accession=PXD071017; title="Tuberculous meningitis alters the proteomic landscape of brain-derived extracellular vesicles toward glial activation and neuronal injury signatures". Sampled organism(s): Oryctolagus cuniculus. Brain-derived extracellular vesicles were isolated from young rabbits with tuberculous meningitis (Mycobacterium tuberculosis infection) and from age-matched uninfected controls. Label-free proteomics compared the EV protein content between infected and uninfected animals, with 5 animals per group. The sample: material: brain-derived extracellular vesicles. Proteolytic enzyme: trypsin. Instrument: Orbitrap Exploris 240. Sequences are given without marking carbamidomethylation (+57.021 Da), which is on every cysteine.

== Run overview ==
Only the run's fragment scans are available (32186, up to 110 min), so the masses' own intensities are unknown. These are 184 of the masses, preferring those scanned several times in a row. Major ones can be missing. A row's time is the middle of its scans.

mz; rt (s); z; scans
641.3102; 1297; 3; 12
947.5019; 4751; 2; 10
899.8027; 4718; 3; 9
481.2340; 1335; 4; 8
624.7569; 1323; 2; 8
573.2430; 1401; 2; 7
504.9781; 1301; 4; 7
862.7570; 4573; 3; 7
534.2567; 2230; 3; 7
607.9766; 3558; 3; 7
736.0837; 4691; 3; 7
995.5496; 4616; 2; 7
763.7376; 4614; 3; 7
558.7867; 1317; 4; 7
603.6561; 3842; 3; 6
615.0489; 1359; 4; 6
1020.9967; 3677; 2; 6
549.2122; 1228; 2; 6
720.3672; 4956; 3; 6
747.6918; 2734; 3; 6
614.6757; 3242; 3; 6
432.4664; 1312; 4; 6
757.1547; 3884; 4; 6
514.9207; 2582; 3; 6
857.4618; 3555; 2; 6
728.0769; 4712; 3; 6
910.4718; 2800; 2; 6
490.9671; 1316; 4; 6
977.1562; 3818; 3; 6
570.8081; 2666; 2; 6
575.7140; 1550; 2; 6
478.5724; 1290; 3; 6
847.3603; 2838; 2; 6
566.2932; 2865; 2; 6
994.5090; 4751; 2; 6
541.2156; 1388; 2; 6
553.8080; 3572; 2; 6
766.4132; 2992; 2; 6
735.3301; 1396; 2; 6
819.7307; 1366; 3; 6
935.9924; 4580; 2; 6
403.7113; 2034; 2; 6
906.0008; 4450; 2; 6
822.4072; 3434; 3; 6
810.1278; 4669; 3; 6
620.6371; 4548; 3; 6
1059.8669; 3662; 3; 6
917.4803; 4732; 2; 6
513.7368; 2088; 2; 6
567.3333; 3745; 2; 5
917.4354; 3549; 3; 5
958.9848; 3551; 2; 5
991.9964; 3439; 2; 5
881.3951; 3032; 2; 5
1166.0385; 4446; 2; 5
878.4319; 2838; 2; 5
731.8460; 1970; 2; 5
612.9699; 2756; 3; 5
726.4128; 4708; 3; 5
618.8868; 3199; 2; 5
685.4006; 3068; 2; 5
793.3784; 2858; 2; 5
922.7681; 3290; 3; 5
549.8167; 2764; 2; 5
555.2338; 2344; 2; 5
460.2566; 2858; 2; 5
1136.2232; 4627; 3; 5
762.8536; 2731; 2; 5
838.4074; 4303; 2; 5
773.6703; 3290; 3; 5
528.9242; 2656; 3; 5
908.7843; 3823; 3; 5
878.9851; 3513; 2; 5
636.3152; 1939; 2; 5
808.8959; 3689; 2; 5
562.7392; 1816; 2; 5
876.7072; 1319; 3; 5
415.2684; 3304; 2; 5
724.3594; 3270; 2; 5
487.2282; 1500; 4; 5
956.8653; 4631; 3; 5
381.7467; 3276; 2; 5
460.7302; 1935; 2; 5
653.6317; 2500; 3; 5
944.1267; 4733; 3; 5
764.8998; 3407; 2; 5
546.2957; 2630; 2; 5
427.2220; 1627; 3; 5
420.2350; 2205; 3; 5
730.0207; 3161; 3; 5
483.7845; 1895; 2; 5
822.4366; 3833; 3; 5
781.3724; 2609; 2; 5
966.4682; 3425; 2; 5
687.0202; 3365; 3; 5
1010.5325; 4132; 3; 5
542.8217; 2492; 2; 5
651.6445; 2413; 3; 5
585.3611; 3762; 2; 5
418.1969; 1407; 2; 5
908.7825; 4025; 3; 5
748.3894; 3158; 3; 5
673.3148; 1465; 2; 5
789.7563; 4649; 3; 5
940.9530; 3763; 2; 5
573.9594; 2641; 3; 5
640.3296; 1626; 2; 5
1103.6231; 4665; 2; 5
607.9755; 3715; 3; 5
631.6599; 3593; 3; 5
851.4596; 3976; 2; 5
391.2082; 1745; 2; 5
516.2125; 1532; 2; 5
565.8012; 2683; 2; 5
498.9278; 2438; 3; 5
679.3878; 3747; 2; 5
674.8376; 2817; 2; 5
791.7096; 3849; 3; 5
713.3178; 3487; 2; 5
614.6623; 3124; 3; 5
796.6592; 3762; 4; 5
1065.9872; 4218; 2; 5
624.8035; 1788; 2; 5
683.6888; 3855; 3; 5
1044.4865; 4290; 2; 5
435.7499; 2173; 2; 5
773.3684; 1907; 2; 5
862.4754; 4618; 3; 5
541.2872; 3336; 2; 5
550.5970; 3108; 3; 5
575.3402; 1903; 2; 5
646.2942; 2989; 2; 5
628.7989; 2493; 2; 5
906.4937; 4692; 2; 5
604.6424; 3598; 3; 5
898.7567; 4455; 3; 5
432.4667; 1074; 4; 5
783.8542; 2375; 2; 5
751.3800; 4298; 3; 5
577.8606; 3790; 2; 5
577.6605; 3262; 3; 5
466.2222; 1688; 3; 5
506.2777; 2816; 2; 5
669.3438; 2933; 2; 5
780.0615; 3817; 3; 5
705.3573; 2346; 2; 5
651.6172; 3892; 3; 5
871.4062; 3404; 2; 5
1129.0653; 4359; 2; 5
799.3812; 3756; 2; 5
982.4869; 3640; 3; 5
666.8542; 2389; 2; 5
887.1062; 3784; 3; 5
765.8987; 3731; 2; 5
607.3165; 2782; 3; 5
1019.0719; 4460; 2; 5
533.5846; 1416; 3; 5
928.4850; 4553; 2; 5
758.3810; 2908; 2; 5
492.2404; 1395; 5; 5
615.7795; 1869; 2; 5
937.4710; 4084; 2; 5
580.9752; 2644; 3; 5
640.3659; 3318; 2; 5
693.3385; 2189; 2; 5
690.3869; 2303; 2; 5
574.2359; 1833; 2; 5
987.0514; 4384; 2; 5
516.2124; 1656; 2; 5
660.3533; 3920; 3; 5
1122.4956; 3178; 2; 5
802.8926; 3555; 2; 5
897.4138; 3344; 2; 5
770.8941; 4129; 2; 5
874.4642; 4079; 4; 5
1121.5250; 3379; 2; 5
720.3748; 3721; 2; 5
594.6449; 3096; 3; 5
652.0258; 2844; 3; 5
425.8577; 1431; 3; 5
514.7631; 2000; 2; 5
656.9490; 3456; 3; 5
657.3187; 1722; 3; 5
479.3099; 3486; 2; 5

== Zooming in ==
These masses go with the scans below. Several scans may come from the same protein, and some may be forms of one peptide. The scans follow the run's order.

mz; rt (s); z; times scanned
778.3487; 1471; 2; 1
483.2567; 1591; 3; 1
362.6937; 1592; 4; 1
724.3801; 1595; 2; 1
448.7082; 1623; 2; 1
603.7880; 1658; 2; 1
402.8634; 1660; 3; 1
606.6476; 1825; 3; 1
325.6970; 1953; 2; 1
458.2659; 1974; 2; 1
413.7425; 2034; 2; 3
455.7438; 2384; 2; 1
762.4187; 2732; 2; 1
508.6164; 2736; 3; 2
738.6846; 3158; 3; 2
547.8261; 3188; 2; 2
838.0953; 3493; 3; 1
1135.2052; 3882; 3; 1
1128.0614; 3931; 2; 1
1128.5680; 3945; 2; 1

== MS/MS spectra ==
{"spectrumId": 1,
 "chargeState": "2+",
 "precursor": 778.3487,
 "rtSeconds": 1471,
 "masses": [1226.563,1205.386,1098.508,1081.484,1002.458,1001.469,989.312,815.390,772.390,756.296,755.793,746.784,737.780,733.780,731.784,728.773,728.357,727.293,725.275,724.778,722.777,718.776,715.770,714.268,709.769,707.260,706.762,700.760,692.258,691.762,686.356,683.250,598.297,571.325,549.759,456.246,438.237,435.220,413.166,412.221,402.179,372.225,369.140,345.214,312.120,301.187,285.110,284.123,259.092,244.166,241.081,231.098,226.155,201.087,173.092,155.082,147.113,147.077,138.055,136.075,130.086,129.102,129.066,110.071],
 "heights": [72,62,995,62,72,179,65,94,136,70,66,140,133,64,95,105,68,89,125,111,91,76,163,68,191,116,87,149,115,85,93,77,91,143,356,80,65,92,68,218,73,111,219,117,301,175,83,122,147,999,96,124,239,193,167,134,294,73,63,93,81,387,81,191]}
Matches:
* EEAGAPGEEDAQGPAK (0.90)
* EEAGAPGEEDAQGAPK (0.05)
Peaks accounted for under the best match: y1-H2O at 129.102, y1-NH3 at 130.086, y1 at 147.113, a2 at 231.098, b2-H2O at 241.081, b2 at 259.092, internal-PGE at 284.123, b3-H2O at 312.120, b4-H2O at 369.140, y4 at 372.225, internal-PGEE at 413.166, y11^2 at 549.759, y6 at 571.325, y7 at 686.356, y8 at 815.390, y10 at 1001.469, y11-NH3 at 1081.484, y11 at 1098.508, y13 at 1226.563

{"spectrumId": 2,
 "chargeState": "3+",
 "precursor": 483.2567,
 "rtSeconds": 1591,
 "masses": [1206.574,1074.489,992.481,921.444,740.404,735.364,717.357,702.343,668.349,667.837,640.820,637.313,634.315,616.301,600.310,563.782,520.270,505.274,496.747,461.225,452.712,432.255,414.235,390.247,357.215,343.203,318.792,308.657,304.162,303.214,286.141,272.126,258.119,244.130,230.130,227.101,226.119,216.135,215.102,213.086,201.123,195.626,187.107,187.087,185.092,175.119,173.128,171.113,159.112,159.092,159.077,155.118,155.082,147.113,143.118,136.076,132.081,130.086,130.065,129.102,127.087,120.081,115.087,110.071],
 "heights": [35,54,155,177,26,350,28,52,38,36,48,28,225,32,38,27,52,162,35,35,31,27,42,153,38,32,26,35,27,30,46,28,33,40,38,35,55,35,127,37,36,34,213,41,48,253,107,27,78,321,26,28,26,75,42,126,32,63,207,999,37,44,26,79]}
Matches:
* IKDVAWTEDSKR (0.99)
Peaks accounted for: internal-VA-CO at 143.118, Imm-W at 159.092, internal-VA at 171.113, y1 at 175.119, internal-DV-CO at 187.107, y3^2 at 195.626, internal-DV at 215.102, internal-SK at 216.135, internal-KD at 244.130, internal-DVA at 286.141, y2 at 303.214, y5-H2O^2 at 308.657, b3 at 357.215, y3 at 390.247, internal-KDVA at 414.235, y7-NH3^2 at 452.712, y7^2 at 461.225, y8^2 at 496.747, y4 at 505.274, y5-H2O at 616.301, y5 at 634.315, y11^2 at 667.837, y6-H2O at 717.357, y6 at 735.364, y7 at 921.444, y8 at 992.481, y10 at 1206.574

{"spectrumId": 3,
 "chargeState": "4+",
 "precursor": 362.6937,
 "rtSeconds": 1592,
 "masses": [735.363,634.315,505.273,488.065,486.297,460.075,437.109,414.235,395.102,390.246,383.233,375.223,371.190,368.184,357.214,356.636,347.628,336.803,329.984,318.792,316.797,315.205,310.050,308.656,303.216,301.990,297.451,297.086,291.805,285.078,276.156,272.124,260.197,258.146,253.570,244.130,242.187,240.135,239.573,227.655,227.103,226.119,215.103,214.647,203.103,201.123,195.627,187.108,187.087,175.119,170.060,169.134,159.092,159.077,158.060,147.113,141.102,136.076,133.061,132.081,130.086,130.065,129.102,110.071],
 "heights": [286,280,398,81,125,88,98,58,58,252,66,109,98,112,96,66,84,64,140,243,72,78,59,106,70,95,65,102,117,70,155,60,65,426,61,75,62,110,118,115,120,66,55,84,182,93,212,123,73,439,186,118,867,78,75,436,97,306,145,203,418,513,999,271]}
Same neutral mass as scan 2, in a different charge state and at about the same time. Shared peaks include that scan's b3, y1, y2, y3, y3^2, y4, y5 and y6.
Matches:
* IKDVAWTEDSKR (0.99)
Peaks accounted for: Imm-W at 159.092, y1 at 175.119, y3^2 at 195.627, b2 at 242.187, y2 at 303.216, y5-H2O^2 at 308.656, b3 at 357.214, y6^2 at 368.184, y3 at 390.246, internal-KDVA at 414.235, y4 at 505.273, y5 at 634.315, y6 at 735.363

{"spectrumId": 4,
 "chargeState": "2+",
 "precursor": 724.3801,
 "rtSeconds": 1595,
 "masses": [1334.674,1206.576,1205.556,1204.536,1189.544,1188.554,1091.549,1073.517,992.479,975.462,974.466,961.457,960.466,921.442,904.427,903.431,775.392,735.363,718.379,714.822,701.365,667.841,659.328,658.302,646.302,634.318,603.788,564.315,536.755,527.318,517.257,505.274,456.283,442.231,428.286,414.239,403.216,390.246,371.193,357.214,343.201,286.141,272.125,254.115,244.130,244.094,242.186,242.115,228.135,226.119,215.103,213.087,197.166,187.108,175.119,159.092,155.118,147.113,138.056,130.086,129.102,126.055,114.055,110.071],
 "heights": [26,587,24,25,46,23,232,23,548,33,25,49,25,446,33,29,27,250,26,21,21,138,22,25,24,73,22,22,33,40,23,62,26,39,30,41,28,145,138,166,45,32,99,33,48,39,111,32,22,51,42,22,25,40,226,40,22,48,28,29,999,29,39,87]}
The same neutral mass as scan 3, at another charge and at about the same time. The peaks in common include that scan's b2, b3, y1, y3, y4, y5 and y6.
Matches:
* IKDVAWTEDSKR (0.99)
Peaks accounted for: Imm-W at 159.092, y1 at 175.119, internal-DV-CO at 187.108, internal-DV at 215.103, b2 at 242.186, internal-KD at 244.130, internal-DVA at 286.141, b3 at 357.214, y3 at 390.246, a4 at 428.286, b4 at 456.283, y4 at 505.274, b5 at 527.318, y10^2 at 603.788, y5 at 634.318, y11-NH3^2 at 659.328, y11^2 at 667.841, y6 at 735.363, y7-H2O at 903.431, y7-H2O+i at 904.427, y7 at 921.442, y8-H2O at 974.466, y8-NH3 at 975.462, y8 at 992.479, y9 at 1091.549, y10-NH3 at 1189.544, y10 at 1206.576, y11 at 1334.674

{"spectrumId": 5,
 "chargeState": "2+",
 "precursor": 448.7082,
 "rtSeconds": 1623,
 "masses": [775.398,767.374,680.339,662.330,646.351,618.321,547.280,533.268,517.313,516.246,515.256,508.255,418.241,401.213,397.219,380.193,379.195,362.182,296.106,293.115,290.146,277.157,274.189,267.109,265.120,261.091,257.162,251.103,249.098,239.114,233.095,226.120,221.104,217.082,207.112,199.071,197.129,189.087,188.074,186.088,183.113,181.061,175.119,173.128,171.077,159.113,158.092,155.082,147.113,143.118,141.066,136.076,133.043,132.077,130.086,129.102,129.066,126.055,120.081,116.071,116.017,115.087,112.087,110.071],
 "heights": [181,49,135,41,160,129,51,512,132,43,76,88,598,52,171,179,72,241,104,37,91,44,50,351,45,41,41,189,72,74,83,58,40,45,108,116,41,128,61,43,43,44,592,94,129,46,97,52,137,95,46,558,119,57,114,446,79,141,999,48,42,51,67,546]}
Matches:
* ESFDGSVR (0.99)
Peaks accounted for: Imm-R-NH3 at 112.087, Imm-F at 120.081, y1-NH3 at 158.092, y1 at 175.119, a2 at 189.087, b2-H2O at 199.071, b2 at 217.082, y2-NH3 at 257.162, y2 at 274.189, y4-NH3 at 401.213, y4 at 418.241, y5-H2O at 515.256, y5-NH3 at 516.246, y5 at 533.268, y6-H2O at 662.330, y6 at 680.339, y7 at 767.374

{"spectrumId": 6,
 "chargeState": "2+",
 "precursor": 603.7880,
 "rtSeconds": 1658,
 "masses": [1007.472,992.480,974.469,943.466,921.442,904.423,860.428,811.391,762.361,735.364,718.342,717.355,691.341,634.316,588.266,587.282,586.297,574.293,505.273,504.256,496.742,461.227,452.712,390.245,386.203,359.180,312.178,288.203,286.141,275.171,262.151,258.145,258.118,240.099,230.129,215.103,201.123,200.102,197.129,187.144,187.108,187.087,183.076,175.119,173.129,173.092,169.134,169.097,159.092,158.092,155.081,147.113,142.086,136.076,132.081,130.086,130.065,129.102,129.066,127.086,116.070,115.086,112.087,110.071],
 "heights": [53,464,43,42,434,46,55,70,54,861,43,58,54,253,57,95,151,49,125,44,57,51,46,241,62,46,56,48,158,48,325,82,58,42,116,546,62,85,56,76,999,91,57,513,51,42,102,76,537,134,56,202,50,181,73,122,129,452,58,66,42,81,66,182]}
Against scan 4, this peptide measures about 241.18 Da lighter. Shared peaks include scan 4's y1, y3, y4, y5, y6, y7 and y8. Shifted by that mass: scan 4's b4 to 215.103 (b2 here), b5 to 286.141 (b3 here).
Matches:
* DVAWTEDSKR (0.99)
Peaks accounted for: Imm-R-NH3 at 112.087, y1-NH3 at 158.092, Imm-W at 159.092, y1 at 175.119, a2 at 187.108, b2 at 215.103, a3 at 258.145, b3 at 286.141, y6-H2O^2 at 359.180, y3 at 390.245, y7-NH3^2 at 452.712, y7^2 at 461.227, y8^2 at 496.742, y4 at 505.273, y5 at 634.316, y6-H2O at 717.355, y6-NH3 at 718.342, y6 at 735.364, y7-NH3 at 904.423, y7 at 921.442, y8-H2O at 974.469, y8 at 992.480

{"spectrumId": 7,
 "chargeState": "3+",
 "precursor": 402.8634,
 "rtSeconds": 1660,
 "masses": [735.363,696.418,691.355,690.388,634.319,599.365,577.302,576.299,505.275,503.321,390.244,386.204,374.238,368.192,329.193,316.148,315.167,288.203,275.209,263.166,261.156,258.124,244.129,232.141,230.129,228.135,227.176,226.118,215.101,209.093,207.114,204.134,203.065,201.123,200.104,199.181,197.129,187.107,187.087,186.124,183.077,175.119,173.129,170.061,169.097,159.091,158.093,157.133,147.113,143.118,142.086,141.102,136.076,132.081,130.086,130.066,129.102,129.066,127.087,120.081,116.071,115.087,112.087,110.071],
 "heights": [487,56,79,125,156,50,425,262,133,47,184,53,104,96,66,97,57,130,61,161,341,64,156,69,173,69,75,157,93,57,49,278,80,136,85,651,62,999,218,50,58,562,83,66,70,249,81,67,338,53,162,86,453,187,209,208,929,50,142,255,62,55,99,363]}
The same neutral mass as scan 6, in a different charge state and at about the same time. Shared peaks include scan 6's b2, y1, y3, y4, y5 and y6.
Matches:
* DVAWTEDSKR (0.99)
Peaks accounted for: Imm-R-NH3 at 112.087, y1-NH3 at 158.093, Imm-W at 159.091, y1 at 175.119, a2 at 187.107, b2 at 215.101, y6^2 at 368.192, y3 at 390.244, y4 at 505.275, y5 at 634.319, y6 at 735.363

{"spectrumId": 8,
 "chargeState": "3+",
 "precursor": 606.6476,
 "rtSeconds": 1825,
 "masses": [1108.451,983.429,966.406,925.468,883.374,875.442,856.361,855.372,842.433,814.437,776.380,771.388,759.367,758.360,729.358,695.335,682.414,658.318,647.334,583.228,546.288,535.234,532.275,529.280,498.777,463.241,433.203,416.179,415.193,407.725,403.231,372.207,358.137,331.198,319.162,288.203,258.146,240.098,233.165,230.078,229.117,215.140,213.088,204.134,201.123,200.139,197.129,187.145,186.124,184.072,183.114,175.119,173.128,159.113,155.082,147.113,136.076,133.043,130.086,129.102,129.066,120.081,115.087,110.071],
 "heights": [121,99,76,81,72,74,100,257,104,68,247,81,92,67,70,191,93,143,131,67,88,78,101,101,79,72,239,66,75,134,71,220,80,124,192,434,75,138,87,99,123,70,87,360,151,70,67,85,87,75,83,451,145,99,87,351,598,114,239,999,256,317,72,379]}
Matches: no confident match
Some peaks fit a peptide that may have been co-isolated: NDQCYEDIR/2 at m/z 606.75, with y1 at 175.119, b2 at 230.078, y2 at 288.203, b3 at 358.137, y3 at 403.231, y4 at 532.275, y5 at 695.335, y6 at 855.372, y7 at 983.429

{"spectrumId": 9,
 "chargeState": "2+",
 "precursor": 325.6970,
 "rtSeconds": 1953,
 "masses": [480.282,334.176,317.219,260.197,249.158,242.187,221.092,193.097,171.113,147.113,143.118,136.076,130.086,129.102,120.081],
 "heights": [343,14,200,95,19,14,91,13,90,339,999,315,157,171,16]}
Matches: unassigned

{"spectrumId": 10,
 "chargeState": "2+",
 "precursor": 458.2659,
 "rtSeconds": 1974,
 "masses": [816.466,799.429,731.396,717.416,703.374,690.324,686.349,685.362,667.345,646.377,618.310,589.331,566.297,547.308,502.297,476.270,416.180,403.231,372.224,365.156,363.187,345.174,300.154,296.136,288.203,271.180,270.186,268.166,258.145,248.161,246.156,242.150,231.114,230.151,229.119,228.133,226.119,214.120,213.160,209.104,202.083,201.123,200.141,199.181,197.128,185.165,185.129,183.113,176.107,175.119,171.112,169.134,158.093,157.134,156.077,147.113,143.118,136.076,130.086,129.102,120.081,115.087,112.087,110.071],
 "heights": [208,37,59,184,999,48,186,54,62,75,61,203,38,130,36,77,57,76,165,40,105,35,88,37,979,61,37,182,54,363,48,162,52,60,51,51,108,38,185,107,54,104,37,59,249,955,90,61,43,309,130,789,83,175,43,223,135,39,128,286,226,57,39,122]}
Matches:
* VINSVDIR (0.99)
Peaks accounted for: Imm-R-NH3 at 112.087, y1-NH3 at 158.093, y1 at 175.119, a2 at 185.165, internal-IN-CO at 200.141, internal-DI-CO at 201.123, internal-NS at 202.083, b2 at 213.160, internal-IN at 228.133, internal-DI at 229.119, y2-NH3 at 271.180, y2 at 288.203, y3 at 403.231, internal-NSVD at 416.180, y4 at 502.297, y5 at 589.331, y6-H2O at 685.362, y6-NH3 at 686.349, y6 at 703.374, y7-NH3 at 799.429, y7 at 816.466

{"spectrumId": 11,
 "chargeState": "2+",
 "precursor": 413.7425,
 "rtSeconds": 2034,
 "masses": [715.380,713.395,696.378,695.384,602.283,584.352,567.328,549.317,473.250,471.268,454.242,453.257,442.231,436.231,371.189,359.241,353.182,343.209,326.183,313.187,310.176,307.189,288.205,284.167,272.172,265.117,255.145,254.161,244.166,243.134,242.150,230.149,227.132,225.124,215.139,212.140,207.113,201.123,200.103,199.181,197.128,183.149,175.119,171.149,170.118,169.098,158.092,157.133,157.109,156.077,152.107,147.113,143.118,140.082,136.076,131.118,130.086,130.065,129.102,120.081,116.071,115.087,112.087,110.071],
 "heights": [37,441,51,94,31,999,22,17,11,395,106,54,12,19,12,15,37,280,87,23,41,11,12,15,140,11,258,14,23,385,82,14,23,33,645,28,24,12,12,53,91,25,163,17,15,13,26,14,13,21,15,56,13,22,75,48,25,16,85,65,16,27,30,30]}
Matches:
* LELQAPR (0.99)
Peaks accounted for: Imm-R-NH3 at 112.087, y1-H2O at 157.109, y1-NH3 at 158.092, internal-AP at 169.098, y1 at 175.119, internal-QA at 200.103, a2 at 215.139, b2-H2O at 225.124, internal-LQ at 242.150, b2 at 243.134, y2-H2O at 254.161, y2-NH3 at 255.145, y2 at 272.172, y5-NH3^2 at 284.167, internal-LQA at 313.187, y3-NH3 at 326.183, y3 at 343.209, internal-ELQA at 442.231, y4-H2O at 453.257, y4-NH3 at 454.242, y4 at 471.268, y5-NH3 at 567.328, y5 at 584.352, y6-H2O at 695.384, y6 at 713.395

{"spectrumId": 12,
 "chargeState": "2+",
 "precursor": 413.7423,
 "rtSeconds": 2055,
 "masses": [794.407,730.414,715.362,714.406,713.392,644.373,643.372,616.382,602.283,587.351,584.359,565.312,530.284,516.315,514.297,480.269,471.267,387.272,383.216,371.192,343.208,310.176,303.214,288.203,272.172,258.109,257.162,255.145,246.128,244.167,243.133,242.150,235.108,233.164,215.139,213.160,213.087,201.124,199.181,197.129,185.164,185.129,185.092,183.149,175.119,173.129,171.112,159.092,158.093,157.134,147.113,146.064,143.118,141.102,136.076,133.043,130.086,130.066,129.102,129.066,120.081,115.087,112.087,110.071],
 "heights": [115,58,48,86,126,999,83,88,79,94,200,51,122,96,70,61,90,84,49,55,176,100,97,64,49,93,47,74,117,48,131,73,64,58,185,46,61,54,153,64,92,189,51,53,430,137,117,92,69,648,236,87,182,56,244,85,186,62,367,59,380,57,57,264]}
The same precursor as scan 11 and at about the same time. Recurring here: scan 11's b2, y1, y2, y3, y4 and y6.
Matches:
* LELQAPR (0.99)
Peaks accounted for: Imm-R-NH3 at 112.087, y1-NH3 at 158.093, y1 at 175.119, a2 at 215.139, b2 at 243.133, y2-NH3 at 255.145, y2 at 272.172, y3 at 343.208, y4 at 471.267, y6 at 713.392
Probably co-isolated: LALFAHR/2 at m/z 414.25, with b2 at 185.129, y3 at 383.216, b5 at 516.315, y4 at 530.284, y5 at 643.372, y6 at 714.406

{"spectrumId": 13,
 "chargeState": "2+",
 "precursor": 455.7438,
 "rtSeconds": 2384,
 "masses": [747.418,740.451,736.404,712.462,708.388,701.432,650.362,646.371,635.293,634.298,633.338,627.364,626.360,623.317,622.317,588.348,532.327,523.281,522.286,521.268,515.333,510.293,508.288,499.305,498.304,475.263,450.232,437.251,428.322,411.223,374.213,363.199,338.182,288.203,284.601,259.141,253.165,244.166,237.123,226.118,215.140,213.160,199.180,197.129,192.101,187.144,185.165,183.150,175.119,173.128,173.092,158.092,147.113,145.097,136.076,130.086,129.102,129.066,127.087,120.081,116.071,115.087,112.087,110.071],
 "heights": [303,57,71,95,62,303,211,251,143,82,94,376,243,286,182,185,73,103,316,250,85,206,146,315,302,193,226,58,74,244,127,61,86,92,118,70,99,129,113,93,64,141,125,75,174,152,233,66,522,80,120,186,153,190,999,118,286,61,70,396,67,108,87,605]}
Matches:
* YTNLMLR (0.99)
Peaks accounted for: Imm-R-NH3 at 112.087, Imm-Y at 136.076, y1-NH3 at 158.092, y1 at 175.119, a2 at 237.123, y2 at 288.203, y6^2 at 374.213, y4 at 532.327, y5 at 646.371, y6 at 747.418
Probably co-isolated: LRLDQLTASSTR/3 at m/z 454.26, with y3 at 363.199, y4 at 450.232, b4 at 498.304, y5 at 521.268, y6 at 622.317, b5 at 626.360

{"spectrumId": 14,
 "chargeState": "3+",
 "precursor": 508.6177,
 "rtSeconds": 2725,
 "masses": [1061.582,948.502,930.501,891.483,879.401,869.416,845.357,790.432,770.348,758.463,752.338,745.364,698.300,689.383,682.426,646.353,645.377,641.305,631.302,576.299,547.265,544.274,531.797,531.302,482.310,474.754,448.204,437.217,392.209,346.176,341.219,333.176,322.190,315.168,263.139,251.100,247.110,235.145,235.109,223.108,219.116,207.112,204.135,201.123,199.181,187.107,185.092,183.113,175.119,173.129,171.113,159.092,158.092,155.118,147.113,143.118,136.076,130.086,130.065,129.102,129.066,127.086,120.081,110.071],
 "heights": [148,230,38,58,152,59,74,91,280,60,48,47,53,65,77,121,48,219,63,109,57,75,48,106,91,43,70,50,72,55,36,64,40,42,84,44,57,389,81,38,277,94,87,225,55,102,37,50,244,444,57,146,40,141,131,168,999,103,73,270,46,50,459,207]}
Matches:
* VYSILGTTLKDEGK (0.99)
Peaks accounted for: y1-H2O at 129.102, y1-NH3 at 130.086, Imm-Y at 136.076, y1 at 147.113, y2-NH3 at 187.107, y2 at 204.135, a2 at 235.145, b2 at 263.139, y3-H2O at 315.168, y3 at 333.176, y4 at 448.204, y9^2 at 474.754, y10^2 at 531.302, y5 at 576.299, y6 at 689.383, y7 at 790.432, y8 at 891.483, y9-H2O at 930.501, y9 at 948.502, y10 at 1061.582

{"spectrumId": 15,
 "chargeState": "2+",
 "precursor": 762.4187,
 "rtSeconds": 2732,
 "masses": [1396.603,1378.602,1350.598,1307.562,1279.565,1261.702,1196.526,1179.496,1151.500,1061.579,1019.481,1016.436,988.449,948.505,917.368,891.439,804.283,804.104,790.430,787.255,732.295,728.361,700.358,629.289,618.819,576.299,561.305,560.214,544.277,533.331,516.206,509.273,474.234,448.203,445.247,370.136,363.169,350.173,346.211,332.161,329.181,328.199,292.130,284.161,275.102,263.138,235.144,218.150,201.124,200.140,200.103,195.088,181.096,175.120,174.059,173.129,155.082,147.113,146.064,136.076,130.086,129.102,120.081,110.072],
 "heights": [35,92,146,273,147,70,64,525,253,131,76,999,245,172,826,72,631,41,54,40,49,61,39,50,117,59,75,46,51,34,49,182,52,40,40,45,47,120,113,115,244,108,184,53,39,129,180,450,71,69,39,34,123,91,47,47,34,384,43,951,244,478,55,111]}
The same neutral mass as scan 14, in a different charge state and at about the same time. The peaks in common include scan 14's b2, y1, y4, y5, y7, y9 and y10.
Matches:
* VYSILGTTLKDEGK (0.99)
Peaks accounted for: y1-H2O at 129.102, y1-NH3 at 130.086, Imm-Y at 136.076, y1 at 147.113, a2 at 235.144, b2 at 263.138, b3-H2O at 332.161, b3 at 350.173, b4-H2O at 445.247, y4 at 448.203, y5 at 576.299, y7 at 790.430, y9 at 948.505, y10 at 1061.579, y12 at 1261.702

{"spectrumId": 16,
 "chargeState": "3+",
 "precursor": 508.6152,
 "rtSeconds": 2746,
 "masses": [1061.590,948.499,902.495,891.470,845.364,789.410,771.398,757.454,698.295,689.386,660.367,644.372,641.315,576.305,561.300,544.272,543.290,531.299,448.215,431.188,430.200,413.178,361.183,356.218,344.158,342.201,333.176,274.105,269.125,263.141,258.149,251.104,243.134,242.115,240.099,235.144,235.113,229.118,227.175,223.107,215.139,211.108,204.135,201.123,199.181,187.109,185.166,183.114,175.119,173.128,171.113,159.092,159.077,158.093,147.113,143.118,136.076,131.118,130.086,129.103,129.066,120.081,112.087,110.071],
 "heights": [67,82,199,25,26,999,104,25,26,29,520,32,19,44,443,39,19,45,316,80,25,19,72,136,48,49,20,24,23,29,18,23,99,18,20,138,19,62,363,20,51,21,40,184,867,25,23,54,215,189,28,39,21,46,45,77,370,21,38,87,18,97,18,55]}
The same neutral mass as scan 15, in a different charge state and at about the same time. Recurring here: that scan's b2, y1, y5, y9 and y10.
Matches:
* VYSILGTTLKDEGK (0.90)
Peaks accounted for: y1-H2O at 129.103, y1-NH3 at 130.086, Imm-Y at 136.076, y1 at 147.113, y2-NH3 at 187.109, y2 at 204.135, a2 at 235.144, b2 at 263.141, y3 at 333.176, y4-H2O at 430.200, y10^2 at 531.299, y5 at 576.305, y6 at 689.386, y8 at 891.470, y9 at 948.499, y10 at 1061.590
Probably co-isolated: LLEVLSGER/2 at m/z 508.29, with y1 at 175.119, b2 at 227.175, b3 at 356.218, y3 at 361.183, y4 at 448.215, y5 at 561.300, y6 at 660.367, y7 at 789.410, y8 at 902.495

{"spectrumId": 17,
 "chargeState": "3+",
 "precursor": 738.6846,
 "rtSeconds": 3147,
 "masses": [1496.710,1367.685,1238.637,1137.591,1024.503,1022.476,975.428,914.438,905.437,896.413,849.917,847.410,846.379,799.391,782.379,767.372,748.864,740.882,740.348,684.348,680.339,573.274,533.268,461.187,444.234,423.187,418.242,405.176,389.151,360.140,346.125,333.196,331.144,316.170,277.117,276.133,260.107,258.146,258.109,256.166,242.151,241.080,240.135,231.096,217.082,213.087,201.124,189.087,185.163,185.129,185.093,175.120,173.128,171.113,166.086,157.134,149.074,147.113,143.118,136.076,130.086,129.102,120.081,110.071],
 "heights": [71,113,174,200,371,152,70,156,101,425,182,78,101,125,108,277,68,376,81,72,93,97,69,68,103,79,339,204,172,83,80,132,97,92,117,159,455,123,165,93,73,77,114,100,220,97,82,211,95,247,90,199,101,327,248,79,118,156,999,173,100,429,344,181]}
Against scan 5, the neutral mass is about 1317.63 Da heavier. Shared peaks include scan 5's y1, y4, y5, y6 and y7.
Matches:
* GLSEETTEETLKESFDGSVR (0.99)
Peaks accounted for: Imm-F at 120.081, a2 at 143.118, b2 at 171.113, internal-LS-CO at 173.128, y1 at 175.120, internal-SE-CO at 189.087, internal-LS at 201.124, internal-ET-H2O at 213.087, internal-SE at 217.082, internal-ET at 231.096, b3-H2O at 240.135, b3 at 258.146, internal-SEE at 346.125, internal-EET at 360.140, y4 at 418.242, internal-EETT at 461.187, y5 at 533.268, y6 at 680.339, y12^2 at 684.348, y13-NH3^2 at 740.348, y13^2 at 748.864, y7 at 767.372, y14^2 at 799.391, y15^2 at 849.917, y8 at 896.413, y16-H2O^2 at 905.437, y16^2 at 914.438, y18^2 at 1022.476, y9 at 1024.503, y10 at 1137.591, y11 at 1238.637, y12 at 1367.685, y13 at 1496.710

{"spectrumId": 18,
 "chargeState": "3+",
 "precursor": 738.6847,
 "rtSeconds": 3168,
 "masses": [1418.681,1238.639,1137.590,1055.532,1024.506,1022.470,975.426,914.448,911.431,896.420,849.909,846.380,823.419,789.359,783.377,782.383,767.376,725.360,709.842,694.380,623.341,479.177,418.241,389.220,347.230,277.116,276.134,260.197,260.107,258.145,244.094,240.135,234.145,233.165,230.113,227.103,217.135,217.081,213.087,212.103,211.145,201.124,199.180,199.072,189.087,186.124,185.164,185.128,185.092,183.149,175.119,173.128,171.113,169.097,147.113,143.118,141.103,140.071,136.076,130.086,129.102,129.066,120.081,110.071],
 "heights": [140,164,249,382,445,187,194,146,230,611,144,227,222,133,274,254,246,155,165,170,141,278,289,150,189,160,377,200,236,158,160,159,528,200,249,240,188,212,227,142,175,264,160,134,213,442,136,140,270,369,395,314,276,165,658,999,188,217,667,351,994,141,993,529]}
Same precursor as scan 17 and at about the same time. Recurring here: scan 17's y4, y7, y8, y9, y10, y11, y15^2 and y18^2.
Matches:
* GLSEETTEETLKESFDGSVR (0.99)
Peaks accounted for: Imm-F at 120.081, a2 at 143.118, b2 at 171.113, y1 at 175.119, b3-H2O at 240.135, b3 at 258.145, y4 at 418.241, internal-ESFD at 479.177, y7 at 767.376, y15^2 at 849.909, y8 at 896.420, y18^2 at 1022.470, y9 at 1024.506, y10 at 1137.590, y11 at 1238.639

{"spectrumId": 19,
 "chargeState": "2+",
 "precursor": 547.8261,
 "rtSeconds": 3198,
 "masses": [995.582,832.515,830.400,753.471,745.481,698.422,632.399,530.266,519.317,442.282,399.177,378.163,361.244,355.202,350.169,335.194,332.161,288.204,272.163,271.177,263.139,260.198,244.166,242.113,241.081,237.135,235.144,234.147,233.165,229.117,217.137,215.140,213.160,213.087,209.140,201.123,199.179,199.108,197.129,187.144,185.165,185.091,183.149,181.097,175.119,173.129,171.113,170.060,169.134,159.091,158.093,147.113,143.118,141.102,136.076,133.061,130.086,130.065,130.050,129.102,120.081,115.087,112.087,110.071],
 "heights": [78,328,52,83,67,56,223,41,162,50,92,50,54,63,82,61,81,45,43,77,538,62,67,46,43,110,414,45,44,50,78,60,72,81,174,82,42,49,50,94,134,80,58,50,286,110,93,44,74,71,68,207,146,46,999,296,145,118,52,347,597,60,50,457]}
Compared with scan 15, the neutral mass is about 429.19 Da lighter. The peaks in common include scan 15's b2, b3 and y1. Moved by the same mass: scan 15's y7 to 361.244 (y3 here), y9 to 519.317 (y5 here), y10 to 632.399 (y6 here), y12 to 832.515 (y8 here).
Matches:
* VYSILGTTLK (0.99)
Peaks accounted for: y1-H2O at 129.102, y1-NH3 at 130.086, Imm-Y at 136.076, internal-LG-CO at 143.118, y1 at 147.113, internal-LG at 171.113, internal-SI-CO at 173.129, internal-TL-CO at 187.144, internal-TL-H2O at 197.129, internal-SI at 201.123, internal-TL at 215.140, a2 at 235.144, y2 at 260.198, b2 at 263.139, internal-LGT at 272.163, b3-H2O at 332.161, b3 at 350.169, y3 at 361.244, y5 at 519.317, y6 at 632.399, y7 at 745.481, y8 at 832.515, y9 at 995.582

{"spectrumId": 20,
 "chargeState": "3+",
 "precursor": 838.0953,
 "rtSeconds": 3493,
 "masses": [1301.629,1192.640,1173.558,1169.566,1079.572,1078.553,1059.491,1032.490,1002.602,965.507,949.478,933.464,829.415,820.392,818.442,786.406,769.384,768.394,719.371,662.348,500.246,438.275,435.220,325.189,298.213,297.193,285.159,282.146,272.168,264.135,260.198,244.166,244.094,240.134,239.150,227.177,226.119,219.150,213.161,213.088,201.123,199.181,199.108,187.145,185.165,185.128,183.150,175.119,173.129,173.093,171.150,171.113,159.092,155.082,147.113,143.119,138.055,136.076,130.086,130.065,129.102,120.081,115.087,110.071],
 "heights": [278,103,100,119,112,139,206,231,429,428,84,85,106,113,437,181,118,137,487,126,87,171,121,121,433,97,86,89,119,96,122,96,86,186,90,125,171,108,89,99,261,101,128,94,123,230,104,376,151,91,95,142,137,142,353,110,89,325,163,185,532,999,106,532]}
Matches:
* QKVEATEPTTSFNLFVGNLNSSK as its M+1 isotope (0.90)
Peaks accounted for: b2-H2O^2 at 120.081, y1-H2O at 129.102, y1-NH3 at 130.086, y1 at 147.113, b2-H2O at 239.150, b2-NH3 at 240.134, internal-GNL at 285.159, y4 at 435.220, y6 at 662.348, y7 at 719.371, b7-H2O at 768.394, b7-NH3 at 769.384, b7 at 786.406, y8 at 818.442, y9 at 965.507, y11 at 1192.640, b12-H2O at 1301.629

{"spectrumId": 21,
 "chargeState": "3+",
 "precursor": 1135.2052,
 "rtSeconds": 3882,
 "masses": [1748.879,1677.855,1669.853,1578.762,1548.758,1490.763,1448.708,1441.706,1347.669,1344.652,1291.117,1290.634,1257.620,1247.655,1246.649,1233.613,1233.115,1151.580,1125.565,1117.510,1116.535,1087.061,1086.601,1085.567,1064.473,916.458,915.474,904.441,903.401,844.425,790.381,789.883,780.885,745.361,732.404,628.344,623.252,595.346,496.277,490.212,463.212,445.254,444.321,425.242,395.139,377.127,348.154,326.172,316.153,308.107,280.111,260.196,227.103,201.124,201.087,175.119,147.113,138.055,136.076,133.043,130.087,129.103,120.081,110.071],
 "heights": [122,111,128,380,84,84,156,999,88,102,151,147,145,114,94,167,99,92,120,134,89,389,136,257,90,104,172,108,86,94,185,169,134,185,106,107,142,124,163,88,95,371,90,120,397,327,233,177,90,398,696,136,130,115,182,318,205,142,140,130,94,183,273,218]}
Matches:
* CFSLDSLDYEPEVVAVHPSGDAVAVGGADGNVR as its M+1 isotope (0.99)
Peaks accounted for: Imm-H at 110.071, Imm-F at 120.081, a1 at 133.043, Imm-Y at 136.076, y1 at 175.119, internal-SL at 201.124, internal-EP at 227.103, a2 at 280.111, b2 at 308.107, internal-SLD at 316.153, internal-PEV at 326.172, b3-H2O at 377.127, b3 at 395.139, internal-PEVV at 425.242, y4 at 445.254, b4-H2O at 490.212, internal-PEVVA at 496.277, internal-PEVVAV at 595.346, b5 at 623.252, y8 at 745.361, y17-H2O^2 at 780.885, y17^2 at 789.883, y17^2+i at 790.381, y9 at 844.425, y10 at 915.474, b19-H2O^2 at 1064.473, y12 at 1085.567, y23^2 at 1087.061, y24^2 at 1151.580, y25^2 at 1233.115, y25^2+i at 1233.613, y14 at 1257.620, y26^2 at 1290.634, y15 at 1344.652, y16 at 1441.706, y17 at 1578.762, y18 at 1677.855, y19 at 1748.879

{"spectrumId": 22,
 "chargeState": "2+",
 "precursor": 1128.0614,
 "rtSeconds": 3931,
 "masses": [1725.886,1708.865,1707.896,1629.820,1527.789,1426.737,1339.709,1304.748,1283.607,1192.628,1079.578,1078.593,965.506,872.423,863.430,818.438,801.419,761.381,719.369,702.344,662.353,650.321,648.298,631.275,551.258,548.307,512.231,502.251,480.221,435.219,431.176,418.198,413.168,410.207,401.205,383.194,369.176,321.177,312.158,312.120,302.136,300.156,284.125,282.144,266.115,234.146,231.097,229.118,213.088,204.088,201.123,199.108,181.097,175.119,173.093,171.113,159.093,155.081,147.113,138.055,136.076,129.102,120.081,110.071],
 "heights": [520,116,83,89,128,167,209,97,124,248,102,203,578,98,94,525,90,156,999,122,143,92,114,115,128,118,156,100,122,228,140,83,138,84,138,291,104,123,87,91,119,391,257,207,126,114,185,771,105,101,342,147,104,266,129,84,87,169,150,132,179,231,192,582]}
Matches:
* VEATEPTTSFNLFVGNLNSSK (0.99)
Peaks accounted for: Imm-F at 120.081, y1-H2O at 129.102, y1 at 147.113, internal-AT-H2O at 155.081, internal-PT-CO at 171.113, internal-AT at 173.093, internal-PT-H2O at 181.097, internal-PT at 199.108, a2 at 201.123, internal-TE-H2O at 213.088, b2 at 229.118, internal-TE at 231.097, y2 at 234.146, b3-H2O at 282.144, internal-EAT-H2O at 284.125, b3 at 300.156, internal-EAT at 302.136, y3 at 321.177, b4-H2O at 383.194, b4 at 401.205, y4-NH3 at 418.198, internal-EATE at 431.176, y4 at 435.219, b5-H2O at 512.231, y5 at 548.307, internal-PTTSFN at 648.298, y6 at 662.353, y7-NH3 at 702.344, y7 at 719.369, y8-NH3 at 801.419, y8 at 818.438, y9 at 965.506, y10 at 1078.593, y11 at 1192.628, y12 at 1339.709, y13 at 1426.737, y14 at 1527.789, y16-NH3 at 1708.865, y16 at 1725.886

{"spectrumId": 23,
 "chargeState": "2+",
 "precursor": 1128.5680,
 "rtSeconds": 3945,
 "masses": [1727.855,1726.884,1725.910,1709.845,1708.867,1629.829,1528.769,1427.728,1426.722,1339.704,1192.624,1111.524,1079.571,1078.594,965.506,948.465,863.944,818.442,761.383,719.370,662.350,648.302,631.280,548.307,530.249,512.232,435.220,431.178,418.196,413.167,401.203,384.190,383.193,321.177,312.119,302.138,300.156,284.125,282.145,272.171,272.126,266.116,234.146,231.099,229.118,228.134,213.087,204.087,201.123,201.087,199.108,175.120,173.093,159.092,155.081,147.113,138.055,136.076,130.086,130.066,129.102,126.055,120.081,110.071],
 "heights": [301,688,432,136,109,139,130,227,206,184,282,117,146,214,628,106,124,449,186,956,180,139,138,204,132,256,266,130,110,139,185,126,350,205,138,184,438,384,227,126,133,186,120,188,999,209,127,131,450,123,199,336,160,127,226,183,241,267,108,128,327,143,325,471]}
Matches:
* VEATEPTTSFNLFVGNLNSSK as its M+1 isotope (0.55)
* VEATEPTTSFN[+0.9840]LFVGNLNSSK (0.40)
Peaks accounted for under the best match: Imm-F at 120.081, y1-H2O at 129.102, y1-NH3 at 130.086, y1 at 147.113, internal-AT-H2O at 155.081, internal-AT at 173.093, internal-PT at 199.108, internal-EA at 201.087, a2 at 201.123, internal-TE-H2O at 213.087, internal-NL at 228.134, b2 at 229.118, internal-TE at 231.099, y2 at 234.146, b3-H2O at 282.145, internal-EAT-H2O at 284.125, b3 at 300.156, internal-EAT at 302.138, y3 at 321.177, b4-H2O at 383.193, b4 at 401.203, y4-NH3 at 418.196, internal-EATE at 431.178, y4 at 435.220, b5-H2O at 512.232, b5 at 530.249, y5 at 548.307, internal-PTTSFN at 648.302, y6 at 662.350, y7 at 719.370, y8 at 818.442, y9 at 965.506, y10 at 1078.594, y11 at 1192.624, y12 at 1339.704, y13 at 1426.722, y13+i at 1427.728, y16-NH3 at 1708.867

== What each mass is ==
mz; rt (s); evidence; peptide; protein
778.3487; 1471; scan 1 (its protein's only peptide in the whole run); EEAGAPGEEDAQGPAK; CHGB (rests on one peptide)
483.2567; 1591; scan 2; IKDVAWTEDSKR; WDR1
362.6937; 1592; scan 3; IKDVAWTEDSKR; WDR1
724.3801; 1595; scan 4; IKDVAWTEDSKR; WDR1
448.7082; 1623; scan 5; ESFDGSVR; NCL
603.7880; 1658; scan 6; DVAWTEDSKR; WDR1
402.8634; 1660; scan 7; DVAWTEDSKR; WDR1
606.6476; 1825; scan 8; unlabelled; -
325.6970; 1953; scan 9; unlabelled; -
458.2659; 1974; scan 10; VINSVDIR; WDR1
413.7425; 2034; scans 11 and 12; LELQAPR; NCL
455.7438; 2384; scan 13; YTNLMLR; WDR1
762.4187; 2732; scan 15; VYSILGTTLKDEGK; WDR1
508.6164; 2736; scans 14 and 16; VYSILGTTLKDEGK; WDR1
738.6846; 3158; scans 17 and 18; GLSEETTEETLKESFDGSVR; NCL
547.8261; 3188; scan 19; VYSILGTTLK; WDR1
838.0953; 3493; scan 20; QKVEATEPTTSFNLFVGNLNSSK as its M+1 isotope; NCL
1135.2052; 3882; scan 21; CFSLDSLDYEPEVVAVHPSGDAVAVGGADGNVR as its M+1 isotope; WDR1
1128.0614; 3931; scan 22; VEATEPTTSFNLFVGNLNSSK; NCL
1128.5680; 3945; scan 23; VEATEPTTSFNLFVGNLNSSK as its M+1 isotope (uncertain); NCL

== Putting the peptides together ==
- Scans 2, 3, 4, 6, 7, 10, 13, 14, 15, 16, 19 and 21: 7 peptides of WD repeat-containing protein 1 (WDR1, G1SHS7). These scans cover residues 89-100, 132-139, 374-380 and 422-468 of its 590 residues.
- Scans 5, 11, 12, 17, 18, 20, 22 and 23: 5 peptides of Nucleolin (NCL, G1TVT0). These scans cover residues 308-330, 566-572 and 589-608 of its 721 residues.